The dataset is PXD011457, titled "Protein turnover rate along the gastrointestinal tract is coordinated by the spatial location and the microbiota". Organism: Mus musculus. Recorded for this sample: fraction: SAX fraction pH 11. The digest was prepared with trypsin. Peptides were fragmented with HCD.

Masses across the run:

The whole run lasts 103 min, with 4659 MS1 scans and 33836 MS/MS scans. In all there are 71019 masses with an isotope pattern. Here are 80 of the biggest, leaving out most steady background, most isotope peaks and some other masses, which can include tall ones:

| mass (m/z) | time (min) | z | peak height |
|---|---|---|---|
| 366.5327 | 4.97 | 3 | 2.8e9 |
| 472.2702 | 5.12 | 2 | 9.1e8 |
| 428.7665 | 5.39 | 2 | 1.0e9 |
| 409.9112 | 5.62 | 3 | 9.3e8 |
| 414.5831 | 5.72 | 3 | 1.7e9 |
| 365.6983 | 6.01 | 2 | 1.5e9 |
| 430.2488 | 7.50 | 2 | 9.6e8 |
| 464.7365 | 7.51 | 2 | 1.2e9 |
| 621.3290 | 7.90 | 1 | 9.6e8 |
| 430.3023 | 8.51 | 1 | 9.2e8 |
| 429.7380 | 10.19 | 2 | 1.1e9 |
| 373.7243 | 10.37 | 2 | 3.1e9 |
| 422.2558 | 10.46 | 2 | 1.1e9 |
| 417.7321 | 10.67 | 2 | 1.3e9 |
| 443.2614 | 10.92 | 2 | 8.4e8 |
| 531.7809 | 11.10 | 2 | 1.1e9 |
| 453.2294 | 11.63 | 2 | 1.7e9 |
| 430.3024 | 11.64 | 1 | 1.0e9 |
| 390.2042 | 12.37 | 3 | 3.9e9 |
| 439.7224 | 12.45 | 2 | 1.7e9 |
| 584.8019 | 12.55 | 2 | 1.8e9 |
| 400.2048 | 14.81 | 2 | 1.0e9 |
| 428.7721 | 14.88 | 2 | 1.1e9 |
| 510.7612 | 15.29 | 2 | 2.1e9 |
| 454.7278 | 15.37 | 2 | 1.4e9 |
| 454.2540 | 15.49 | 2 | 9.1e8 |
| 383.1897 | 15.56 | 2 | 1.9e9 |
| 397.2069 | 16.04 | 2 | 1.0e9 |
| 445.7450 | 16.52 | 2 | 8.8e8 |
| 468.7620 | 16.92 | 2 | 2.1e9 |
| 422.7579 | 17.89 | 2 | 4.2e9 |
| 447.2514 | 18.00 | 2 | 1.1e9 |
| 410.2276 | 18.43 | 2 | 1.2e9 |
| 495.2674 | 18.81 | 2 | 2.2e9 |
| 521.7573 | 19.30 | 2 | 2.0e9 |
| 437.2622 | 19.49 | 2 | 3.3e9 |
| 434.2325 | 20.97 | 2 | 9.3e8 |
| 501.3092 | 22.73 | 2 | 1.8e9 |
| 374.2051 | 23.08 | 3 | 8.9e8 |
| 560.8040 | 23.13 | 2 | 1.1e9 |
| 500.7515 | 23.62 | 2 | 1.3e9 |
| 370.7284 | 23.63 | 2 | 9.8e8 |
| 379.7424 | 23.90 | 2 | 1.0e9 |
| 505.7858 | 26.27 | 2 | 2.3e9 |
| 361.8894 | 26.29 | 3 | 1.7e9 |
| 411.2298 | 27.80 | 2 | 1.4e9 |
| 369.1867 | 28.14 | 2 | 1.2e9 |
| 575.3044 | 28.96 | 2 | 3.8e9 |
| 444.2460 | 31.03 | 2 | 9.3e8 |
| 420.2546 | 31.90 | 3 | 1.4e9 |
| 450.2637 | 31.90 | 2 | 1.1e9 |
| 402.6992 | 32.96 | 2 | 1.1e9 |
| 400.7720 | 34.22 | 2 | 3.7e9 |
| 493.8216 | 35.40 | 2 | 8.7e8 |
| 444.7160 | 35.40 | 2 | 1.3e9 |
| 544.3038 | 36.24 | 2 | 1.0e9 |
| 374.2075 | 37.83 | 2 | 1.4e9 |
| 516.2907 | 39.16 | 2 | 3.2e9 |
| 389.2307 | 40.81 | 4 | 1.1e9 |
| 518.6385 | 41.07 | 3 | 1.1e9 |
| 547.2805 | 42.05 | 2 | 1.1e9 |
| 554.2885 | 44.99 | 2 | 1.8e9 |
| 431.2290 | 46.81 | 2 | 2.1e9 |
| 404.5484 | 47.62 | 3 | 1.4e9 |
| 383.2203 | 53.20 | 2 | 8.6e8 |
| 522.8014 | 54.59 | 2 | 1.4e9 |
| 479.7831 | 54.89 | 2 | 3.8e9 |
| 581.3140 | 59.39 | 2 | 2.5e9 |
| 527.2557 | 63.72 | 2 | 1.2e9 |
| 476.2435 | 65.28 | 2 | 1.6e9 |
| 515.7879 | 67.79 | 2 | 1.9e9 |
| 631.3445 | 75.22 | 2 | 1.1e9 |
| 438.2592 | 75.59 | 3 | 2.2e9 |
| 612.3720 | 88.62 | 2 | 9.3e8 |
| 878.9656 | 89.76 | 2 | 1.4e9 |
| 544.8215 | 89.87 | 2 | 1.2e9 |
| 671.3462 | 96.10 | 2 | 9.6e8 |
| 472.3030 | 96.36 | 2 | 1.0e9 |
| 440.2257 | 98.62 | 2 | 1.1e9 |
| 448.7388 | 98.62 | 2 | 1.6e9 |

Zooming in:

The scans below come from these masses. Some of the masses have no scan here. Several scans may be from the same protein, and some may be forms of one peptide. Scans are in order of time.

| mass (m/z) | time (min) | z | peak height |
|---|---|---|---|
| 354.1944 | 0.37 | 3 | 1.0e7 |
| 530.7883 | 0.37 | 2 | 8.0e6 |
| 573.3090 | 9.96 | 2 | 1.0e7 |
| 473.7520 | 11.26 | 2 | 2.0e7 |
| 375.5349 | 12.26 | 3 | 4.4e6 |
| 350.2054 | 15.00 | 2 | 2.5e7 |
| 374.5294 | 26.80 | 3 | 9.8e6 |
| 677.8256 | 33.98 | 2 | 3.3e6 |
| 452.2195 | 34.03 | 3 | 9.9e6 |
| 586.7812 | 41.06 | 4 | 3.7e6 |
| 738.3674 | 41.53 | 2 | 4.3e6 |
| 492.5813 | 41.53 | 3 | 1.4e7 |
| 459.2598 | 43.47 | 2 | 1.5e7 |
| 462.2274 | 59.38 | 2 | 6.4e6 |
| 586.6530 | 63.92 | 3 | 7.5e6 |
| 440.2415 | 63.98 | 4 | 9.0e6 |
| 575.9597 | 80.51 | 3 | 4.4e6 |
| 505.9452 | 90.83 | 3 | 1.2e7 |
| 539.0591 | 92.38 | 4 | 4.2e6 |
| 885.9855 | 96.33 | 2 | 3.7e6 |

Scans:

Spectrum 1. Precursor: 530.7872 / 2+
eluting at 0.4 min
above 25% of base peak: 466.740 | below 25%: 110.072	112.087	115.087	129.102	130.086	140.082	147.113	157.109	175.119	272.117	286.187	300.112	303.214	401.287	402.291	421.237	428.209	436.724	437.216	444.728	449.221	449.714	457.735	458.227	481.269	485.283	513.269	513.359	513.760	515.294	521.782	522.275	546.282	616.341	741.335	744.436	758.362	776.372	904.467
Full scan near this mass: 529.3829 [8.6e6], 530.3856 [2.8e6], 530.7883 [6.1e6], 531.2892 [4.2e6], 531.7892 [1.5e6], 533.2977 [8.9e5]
Rank 1: RC(cam)TKPDRK
Assignment confidence: high
Protein: Protein transport protein Sec61 subunit gamma (Sec61g, P60060)
Matched peaks: y1 (147.113), y2 (303.214), y4 (515.294), y6 (744.436), y7 (904.467), b4 (546.282), b6 (758.362), b7^2 (457.735), y1-H2O (129.102), y1-NH3 (130.086), y2-NH3 (286.187), b2-NH3 (300.112), b6-NH3 (741.335), b7-NH3^2 (449.221), p-H2O^2 (521.782), p-NH3^2 (522.275), imm. R-NH3 (112.087)

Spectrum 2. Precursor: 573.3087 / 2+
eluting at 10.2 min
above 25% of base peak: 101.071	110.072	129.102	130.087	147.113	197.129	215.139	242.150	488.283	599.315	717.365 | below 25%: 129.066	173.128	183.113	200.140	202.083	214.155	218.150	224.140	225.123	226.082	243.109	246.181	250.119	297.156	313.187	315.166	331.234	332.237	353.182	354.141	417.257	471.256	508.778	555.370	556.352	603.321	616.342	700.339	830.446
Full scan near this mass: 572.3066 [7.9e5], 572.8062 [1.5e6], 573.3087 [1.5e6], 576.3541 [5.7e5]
Rank 1: LSNLNADRNK isolated at M+1
Assignment confidence: very high
Protein: Leucine-rich repeat-containing protein 1 (Lrrc1, Q80VQ1)
Matched peaks: y1 (147.113), y3 (417.257), y5 (603.321), y6 (717.365), y7 (830.446), b3 (315.166), y1-H2O (129.102), y1-NH3 (130.087), y6-NH3 (700.339), b2-H2O (183.113), b3-H2O (297.156), a2 (173.128)

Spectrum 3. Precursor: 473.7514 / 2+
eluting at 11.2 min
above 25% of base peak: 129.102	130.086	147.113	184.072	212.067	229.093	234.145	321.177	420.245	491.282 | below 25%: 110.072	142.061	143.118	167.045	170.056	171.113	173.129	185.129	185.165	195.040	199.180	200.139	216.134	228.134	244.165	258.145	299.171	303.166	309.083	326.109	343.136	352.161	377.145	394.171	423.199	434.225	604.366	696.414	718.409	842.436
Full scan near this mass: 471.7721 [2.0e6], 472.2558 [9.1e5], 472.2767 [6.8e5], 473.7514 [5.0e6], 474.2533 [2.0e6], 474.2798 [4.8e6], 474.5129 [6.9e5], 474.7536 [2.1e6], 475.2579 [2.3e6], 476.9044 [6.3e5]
Rank 1: NNNLAVSSK
Assignment confidence: very high
Protein: V-type proton ATPase subunit C 1 (Atp6v1c1, Q9Z1G3)
Matched peaks: y1 (147.113), y2 (234.145), y3 (321.177), y4 (420.245), y5 (491.282), y6 (604.366), y7 (718.409), b2 (229.093), b3 (343.136), y1-H2O (129.102), y1-NH3 (130.086), y2-H2O (216.134), y3-H2O (303.166), b2-NH3 (212.067), b3-NH3 (326.109), int AV-CO (143.118), int AV (171.113), int LA (185.129), int NL-CO (200.139), int NL (228.134), int AVS (258.145), int NLA (299.171)

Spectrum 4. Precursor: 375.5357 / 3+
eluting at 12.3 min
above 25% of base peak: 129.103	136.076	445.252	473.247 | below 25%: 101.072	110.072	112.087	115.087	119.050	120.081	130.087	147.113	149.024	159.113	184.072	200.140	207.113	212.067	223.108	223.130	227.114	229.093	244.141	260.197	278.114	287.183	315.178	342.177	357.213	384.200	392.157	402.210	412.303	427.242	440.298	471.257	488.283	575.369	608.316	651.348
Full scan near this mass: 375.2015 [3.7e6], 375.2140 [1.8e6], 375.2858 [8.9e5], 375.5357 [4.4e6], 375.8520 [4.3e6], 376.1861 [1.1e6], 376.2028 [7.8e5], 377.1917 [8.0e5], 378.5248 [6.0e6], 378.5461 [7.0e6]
Rank 1: SRASAYNNLK isolated at M+1
Assignment confidence: very high
Protein: V-type proton ATPase subunit C 1 (Atp6v1c1, Q9Z1G3)
Matched peaks: y1 (147.113), y2 (260.197), y4 (488.283), y5 (651.348), b2 (244.141), b3 (315.178), b4 (402.210), b5 (473.247), y1-H2O (129.103), y1-NH3 (130.087), y3-NH3 (357.213), y4-NH3 (471.257), b2-NH3 (227.114), b4-H2O (384.200), a3 (287.183), a5 (445.252), int NN (229.093), int YN (278.114), int NNL (342.177), int YNN (392.157), imm. R-NH3 (112.087), imm. Y (136.076)

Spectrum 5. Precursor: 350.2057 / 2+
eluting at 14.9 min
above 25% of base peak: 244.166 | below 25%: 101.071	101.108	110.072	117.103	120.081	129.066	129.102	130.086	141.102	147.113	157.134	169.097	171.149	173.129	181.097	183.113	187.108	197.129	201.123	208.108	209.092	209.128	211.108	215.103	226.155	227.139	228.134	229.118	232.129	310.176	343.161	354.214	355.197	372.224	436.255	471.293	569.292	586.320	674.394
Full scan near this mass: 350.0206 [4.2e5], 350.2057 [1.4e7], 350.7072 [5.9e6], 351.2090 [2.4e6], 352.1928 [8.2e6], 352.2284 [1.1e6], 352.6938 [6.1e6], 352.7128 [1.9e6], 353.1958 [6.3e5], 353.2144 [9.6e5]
Rank 1: VSPATPK
Assignment confidence: low
Alternative assignments: LSASPPK (very low)
Protein: Probable fibrosin-1 (Fbrs, Q8R089), if the peptide is right
Matched peaks under the best match: y1 (147.113), y2 (244.166), b2 (187.108), b4 (355.197), y1-H2O (129.102), y1-NH3 (130.086), y2-H2O (226.155), y2-NH3 (227.139), b2-H2O (169.097), imm. K (101.108)

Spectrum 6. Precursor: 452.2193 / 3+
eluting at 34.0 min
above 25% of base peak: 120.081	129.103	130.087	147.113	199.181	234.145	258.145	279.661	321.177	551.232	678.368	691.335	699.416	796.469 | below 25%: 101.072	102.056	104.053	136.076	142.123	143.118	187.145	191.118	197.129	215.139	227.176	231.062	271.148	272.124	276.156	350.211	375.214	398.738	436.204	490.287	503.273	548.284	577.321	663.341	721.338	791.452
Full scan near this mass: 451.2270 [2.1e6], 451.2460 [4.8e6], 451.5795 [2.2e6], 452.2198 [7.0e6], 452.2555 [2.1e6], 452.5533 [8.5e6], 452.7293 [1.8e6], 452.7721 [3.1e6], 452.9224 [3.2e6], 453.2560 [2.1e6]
Rank 1: AFRQMGIDDSSK
Assignment confidence: very high
Protein: Adenylate cyclase type 6 (Adcy6, Q01341)
Matched peaks: y1 (147.113), y2 (234.145), y3 (321.177), y4 (436.204), y5 (551.232), y7 (721.338), b3 (375.214), b4 (503.273), b6 (691.335), y1-H2O (129.103), y1-NH3 (130.087), a2 (191.118), a6 (663.341), imm. Q (101.072), imm. M (104.053), imm. F (120.081)
Looks chimeric with: IITSTLEK, 2+, precursor 452.77. Ions: b2 (227.176), y2 (276.156), y4 (490.287), y5 (577.321), y6 (678.368), y7 (791.452)

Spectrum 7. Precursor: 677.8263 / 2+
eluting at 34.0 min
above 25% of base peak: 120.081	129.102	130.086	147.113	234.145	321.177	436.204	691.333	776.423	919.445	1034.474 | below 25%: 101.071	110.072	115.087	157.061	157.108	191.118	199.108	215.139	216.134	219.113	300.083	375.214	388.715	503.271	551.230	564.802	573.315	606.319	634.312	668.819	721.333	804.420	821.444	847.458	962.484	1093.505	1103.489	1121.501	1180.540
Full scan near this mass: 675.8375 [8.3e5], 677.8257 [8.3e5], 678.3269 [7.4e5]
Same neutral mass as scan 6, at another charge and at about the same time. Shared peaks include that scan's b4, b6, y1, y2, y3, y4, y5 and y7.
Rank 1: AFRQMGIDDSSK
Assignment confidence: very high
Protein: Adenylate cyclase type 6 (Adcy6, Q01341)
Matched peaks: y1 (147.113), y2 (234.145), y3 (321.177), y4 (436.204), y5 (551.230), y7 (721.333), b2 (219.113), b3 (375.214), b4 (503.271), b5 (634.312), b6 (691.333), b7 (804.420), b8 (919.445), b9 (1034.474), b10 (1121.501), y1-H2O (129.102), y1-NH3 (130.086), y2-H2O (216.134), b10-H2O (1103.489), a2 (191.118), a5 (606.319), a7 (776.423), a10 (1093.505), p-H2O^2 (668.819), imm. Q (101.071), imm. F (120.081)

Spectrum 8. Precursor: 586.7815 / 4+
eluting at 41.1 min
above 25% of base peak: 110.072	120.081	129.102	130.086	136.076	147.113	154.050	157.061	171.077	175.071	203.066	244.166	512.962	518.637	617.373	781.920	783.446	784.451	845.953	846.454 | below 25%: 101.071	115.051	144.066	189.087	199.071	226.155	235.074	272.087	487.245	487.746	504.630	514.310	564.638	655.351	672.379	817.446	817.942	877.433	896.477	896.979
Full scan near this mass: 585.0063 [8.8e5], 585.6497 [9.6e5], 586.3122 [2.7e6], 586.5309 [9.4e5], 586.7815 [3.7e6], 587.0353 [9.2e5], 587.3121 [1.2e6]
Rank 1: no confident match

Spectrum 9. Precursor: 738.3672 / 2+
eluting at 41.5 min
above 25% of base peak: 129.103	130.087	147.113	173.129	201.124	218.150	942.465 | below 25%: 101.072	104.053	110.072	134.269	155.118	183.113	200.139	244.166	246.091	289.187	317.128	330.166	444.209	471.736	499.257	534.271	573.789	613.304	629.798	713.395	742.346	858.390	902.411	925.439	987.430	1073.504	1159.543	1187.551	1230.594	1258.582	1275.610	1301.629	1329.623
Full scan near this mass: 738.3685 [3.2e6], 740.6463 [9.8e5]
Rank 1: TVENLRNDMNAAK
Assignment confidence: very high
Protein: Leucine-rich repeat-containing protein 1 (Lrrc1, Q80VQ1)
Matched peaks: y1 (147.113), y2 (218.150), y3 (289.187), y5 (534.271), y10^2 (573.789), y11 (1275.610), b2 (201.124), b3 (330.166), b4 (444.209), b6 (713.395), b8 (942.465), b8^2 (471.736), b9 (1073.504), b10 (1187.551), b11 (1258.582), b11^2 (629.798), b12 (1329.623), y1-H2O (129.103), y1-NH3 (130.087), y2-H2O (200.139), y8-NH3 (902.411), b2-H2O (183.113), b8-NH3 (925.439), a2 (173.129), a11 (1230.594), a12 (1301.629), int MN (246.091), int MNA (317.128), imm. M (104.053)

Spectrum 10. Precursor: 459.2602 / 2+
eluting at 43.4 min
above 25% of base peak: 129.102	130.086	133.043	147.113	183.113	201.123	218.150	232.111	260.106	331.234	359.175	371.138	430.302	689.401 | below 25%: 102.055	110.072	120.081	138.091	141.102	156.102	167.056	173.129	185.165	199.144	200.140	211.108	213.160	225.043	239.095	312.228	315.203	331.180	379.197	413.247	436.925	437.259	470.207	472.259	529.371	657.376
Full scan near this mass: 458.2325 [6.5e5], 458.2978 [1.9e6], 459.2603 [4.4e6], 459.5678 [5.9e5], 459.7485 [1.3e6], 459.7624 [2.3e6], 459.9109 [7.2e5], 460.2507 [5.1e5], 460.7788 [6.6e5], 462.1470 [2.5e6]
Rank 1: EVC(cam)VVLAK
Assignment confidence: very high
Protein: Charged multivesicular body protein 3 (Chmp3, Q9CQ10)
Matched peaks: y1 (147.113), y2 (218.150), y3 (331.234), y4 (430.302), y5 (529.371), y6 (689.401), y1-H2O (129.102), y1-NH3 (130.086), y2-H2O (200.140), b2-H2O (211.108), b3-H2O (371.138), b4-H2O (470.207), a1 (102.055), a2 (201.123), int VL-CO (185.165), int VV (199.144), int VL (213.160), int VC(cam)-CO (232.111), int VC(cam) (260.106), int VVL (312.228), int VC(cam)V (359.175), int C(cam)VVL (472.259), imm. C(cam) (133.043)

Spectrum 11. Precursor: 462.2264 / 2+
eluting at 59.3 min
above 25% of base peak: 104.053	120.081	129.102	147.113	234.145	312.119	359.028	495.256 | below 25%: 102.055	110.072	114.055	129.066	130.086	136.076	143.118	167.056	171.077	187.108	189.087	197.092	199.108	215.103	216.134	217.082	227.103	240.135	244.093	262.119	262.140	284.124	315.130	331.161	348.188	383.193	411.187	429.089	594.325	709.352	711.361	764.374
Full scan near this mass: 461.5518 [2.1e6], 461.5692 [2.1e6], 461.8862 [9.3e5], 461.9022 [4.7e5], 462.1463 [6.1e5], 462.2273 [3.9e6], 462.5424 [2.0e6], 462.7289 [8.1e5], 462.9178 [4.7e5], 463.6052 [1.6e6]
Rank 1: (ac)-ATDVFNSK
Assignment confidence: very high
Protein: Tumor necrosis factor alpha-induced protein 8 (Tnfaip8, Q921Z5)
Matched peaks: y1 (147.113), y2 (234.145), y3 (348.188), y4 (495.256), y5 (594.325), y6 (709.352), b1 (114.055), b2 (215.103), y1-H2O (129.102), y1-NH3 (130.086), y2-H2O (216.134), y3-NH3 (331.161), b2-H2O (197.092), b3-H2O (312.119), b4-H2O (411.187), a2 (187.108), int TD-CO (189.087), int TD (217.082), int FN (262.119), imm. F (120.081)

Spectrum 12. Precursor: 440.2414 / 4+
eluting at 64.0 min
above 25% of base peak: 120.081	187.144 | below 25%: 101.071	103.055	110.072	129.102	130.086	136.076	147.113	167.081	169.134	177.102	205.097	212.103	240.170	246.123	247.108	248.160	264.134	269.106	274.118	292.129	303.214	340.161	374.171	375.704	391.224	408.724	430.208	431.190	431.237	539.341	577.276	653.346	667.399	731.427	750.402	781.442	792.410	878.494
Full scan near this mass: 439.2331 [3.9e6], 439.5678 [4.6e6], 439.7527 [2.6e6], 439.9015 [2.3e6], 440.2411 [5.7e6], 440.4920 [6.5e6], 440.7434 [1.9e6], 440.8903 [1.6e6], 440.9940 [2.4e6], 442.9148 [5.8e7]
Rank 1: QYVGFATLPNQVHRK
Assignment confidence: very high
Protein: Septin-5 (Septin5, Q9Z2Q6)
Matched peaks: y1 (147.113), y2 (303.214), y4 (539.341), y5 (667.399), y6 (781.442), y6^2 (391.224), y7 (878.494), b2 (292.129), y1-H2O (129.102), y1-NH3 (130.086), y7-NH3^2 (431.237), b2-H2O (274.118), b3-NH3 (374.171), b4-H2O (430.208), b4-NH3 (431.190), b5-H2O (577.276), a1 (101.071), a2 (264.134), int GF-CO (177.102), int GF (205.097), int PN (212.103), int PNQ (340.161), imm. H (110.072), imm. F (120.081), imm. Y (136.076)

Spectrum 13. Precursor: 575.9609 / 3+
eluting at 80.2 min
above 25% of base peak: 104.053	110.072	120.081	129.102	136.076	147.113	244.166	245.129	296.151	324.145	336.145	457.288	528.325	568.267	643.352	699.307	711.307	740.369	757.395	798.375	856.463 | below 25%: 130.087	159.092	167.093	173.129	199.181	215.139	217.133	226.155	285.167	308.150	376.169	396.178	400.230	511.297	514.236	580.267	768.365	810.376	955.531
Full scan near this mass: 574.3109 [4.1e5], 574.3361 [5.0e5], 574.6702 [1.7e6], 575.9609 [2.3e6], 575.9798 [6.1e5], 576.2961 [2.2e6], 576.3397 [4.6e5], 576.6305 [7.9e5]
Rank 1: no confident match

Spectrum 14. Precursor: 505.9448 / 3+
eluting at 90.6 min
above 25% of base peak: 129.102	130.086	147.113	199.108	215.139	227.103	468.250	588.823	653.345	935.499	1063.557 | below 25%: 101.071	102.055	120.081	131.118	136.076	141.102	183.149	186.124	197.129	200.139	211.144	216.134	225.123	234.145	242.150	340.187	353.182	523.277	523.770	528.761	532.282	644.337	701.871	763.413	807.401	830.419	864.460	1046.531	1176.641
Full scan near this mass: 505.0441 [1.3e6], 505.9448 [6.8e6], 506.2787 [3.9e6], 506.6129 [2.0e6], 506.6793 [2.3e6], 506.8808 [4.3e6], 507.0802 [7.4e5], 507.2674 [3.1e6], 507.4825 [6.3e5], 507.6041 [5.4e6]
Rank 1: IPEIQATMRELSK
Assignment confidence: very high
Protein: Charged multivesicular body protein 3 (Chmp3, Q9CQ10)
Matched peaks: y1 (147.113), y2 (234.145), y6 (763.413), y7 (864.460), y8 (935.499), y8^2 (468.250), y9 (1063.557), y9^2 (532.282), y10 (1176.641), y10^2 (588.823), y11^2 (653.345), y12^2 (701.871), b2 (211.144), b3 (340.187), y1-H2O (129.102), y1-NH3 (130.086), y2-H2O (216.134), y9-NH3 (1046.531), y9-H2O^2 (523.277), y9-NH3^2 (523.770), y11-H2O^2 (644.337), a2 (183.149), int PE-CO (199.108), int PE (227.103), int IQ (242.150), imm. Q (101.071), imm. E (102.055)

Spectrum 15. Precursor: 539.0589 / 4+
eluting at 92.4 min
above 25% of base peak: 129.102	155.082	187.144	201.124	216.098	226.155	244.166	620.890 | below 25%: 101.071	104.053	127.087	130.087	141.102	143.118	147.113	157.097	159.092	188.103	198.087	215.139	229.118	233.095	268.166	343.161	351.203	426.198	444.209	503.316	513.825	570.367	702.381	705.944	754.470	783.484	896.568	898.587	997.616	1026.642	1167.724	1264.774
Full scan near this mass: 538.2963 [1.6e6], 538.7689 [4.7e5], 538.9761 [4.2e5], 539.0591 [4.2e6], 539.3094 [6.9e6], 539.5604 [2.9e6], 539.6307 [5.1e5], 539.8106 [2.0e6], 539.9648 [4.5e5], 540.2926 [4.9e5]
Rank 1: DLNTMAPGLTIQAVRVTKPK
Assignment confidence: very high
Protein: Erlin-1 (Erlin1, Q91X78)
Matched peaks: y1 (147.113), y2 (244.166), y8 (898.587), y9 (1026.642), y9^2 (513.825), y10^2 (570.367), y11^2 (620.890), y13^2 (705.944), y14^2 (754.470), y14^3 (503.316), b2 (229.118), b3 (343.161), b4 (444.209), y1-H2O (129.102), y1-NH3 (130.087), y2-H2O (226.155), b4-H2O (426.198), a2 (201.124), int PG-CO (127.087), int PG (155.082), int LT-CO (187.144), int NT-CO (188.103), int NT-H2O (198.087), int LT (215.139), int NT (216.098), int TM (233.095), int PGL (268.166), imm. Q (101.071), imm. M (104.053)

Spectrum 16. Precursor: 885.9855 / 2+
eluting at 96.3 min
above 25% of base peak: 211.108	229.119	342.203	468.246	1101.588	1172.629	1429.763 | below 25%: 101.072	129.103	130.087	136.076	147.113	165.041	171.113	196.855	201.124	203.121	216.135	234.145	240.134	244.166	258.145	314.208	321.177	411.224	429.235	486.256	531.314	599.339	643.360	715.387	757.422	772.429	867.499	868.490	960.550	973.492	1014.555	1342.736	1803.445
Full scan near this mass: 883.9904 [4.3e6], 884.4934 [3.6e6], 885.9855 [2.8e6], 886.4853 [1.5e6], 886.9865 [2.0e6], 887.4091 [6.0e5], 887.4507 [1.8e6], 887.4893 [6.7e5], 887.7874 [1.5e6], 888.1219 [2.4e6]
Rank 1: (ac)-SVLSGLASEPRTPLSSK
Assignment confidence: very high
Protein: Transforming growth factor beta regulator 1 (Tbrg1, Q3UB74)
Matched peaks: y1 (147.113), y2 (234.145), y3 (321.177), y5 (531.314), y9 (1014.555), y10 (1101.588), y11 (1172.629), y12^2 (643.360), y13 (1342.736), y14 (1429.763), y14^2 (715.387), b2 (229.119), b3 (342.203), b4 (429.235), b5 (486.256), b6 (599.339), y1-H2O (129.103), y1-NH3 (130.087), y2-H2O (216.135), y8-H2O (867.499), y8-NH3 (868.490), b2-H2O (211.108), b4-H2O (411.224), b5-H2O (468.246), a2 (201.124), a3 (314.208), int GL (171.113), int LSG-H2O (240.134), int LSG (258.145)

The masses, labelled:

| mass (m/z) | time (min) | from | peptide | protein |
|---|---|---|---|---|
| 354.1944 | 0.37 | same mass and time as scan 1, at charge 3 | RC(cam)TKPDRK | Sec61g |
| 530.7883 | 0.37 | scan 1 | RC(cam)TKPDRK | Sec61g |
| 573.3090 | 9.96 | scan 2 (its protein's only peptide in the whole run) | LSNLNADRNK isolated at M+1 | Lrrc1 (rests on one peptide) |
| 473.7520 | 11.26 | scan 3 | NNNLAVSSK | Atp6v1c1 |
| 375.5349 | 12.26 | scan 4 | SRASAYNNLK isolated at M+1 | Atp6v1c1 |
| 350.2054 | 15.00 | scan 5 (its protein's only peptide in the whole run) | VSPATPK (only a guess) | Fbrs, if the peptide is right (rests on one peptide) |
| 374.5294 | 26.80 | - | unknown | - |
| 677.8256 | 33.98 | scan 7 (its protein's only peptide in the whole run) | AFRQMGIDDSSK | Adcy6 (rests on one peptide) |
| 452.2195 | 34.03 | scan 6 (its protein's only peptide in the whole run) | AFRQMGIDDSSK | Adcy6 (rests on one peptide) |
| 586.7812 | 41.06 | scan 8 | unknown | - |
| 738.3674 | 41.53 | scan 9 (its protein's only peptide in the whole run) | TVENLRNDMNAAK | Lrrc1 (rests on one peptide) |
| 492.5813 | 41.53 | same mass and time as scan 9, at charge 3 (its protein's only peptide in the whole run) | TVENLRNDMNAAK | Lrrc1 (rests on one peptide) |
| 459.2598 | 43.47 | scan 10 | EVC(cam)VVLAK | Chmp3 |
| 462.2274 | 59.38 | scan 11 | (ac)-ATDVFNSK | Tnfaip8 |
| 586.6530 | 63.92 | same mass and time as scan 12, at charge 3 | QYVGFATLPNQVHRK | Septin5 |
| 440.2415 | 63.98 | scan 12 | QYVGFATLPNQVHRK | Septin5 |
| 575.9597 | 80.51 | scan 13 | unknown | - |
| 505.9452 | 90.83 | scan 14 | IPEIQATMRELSK | Chmp3 |
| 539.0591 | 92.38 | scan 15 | DLNTMAPGLTIQAVRVTKPK | Erlin1 |
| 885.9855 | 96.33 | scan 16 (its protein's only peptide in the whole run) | (ac)-SVLSGLASEPRTPLSSK | Tbrg1 (rests on one peptide) |

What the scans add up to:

- Scans 2 and 9: 2 peptides of Leucine-rich repeat-containing protein 1 (Lrrc1, Q80VQ1). These scans cover residues 314-323 and 492-504 of its 524 residues.
- Scans 3 and 4: 2 peptides of V-type proton ATPase subunit C 1 (Atp6v1c1, Q9Z1G3). These scans cover residues 29-37 and 138-147 of its 382 residues.
- Scans 10 and 14: 2 peptides of Charged multivesicular body protein 3 (Chmp3, Q9CQ10). These scans cover residues 58-65 and 120-132 of its 224 residues.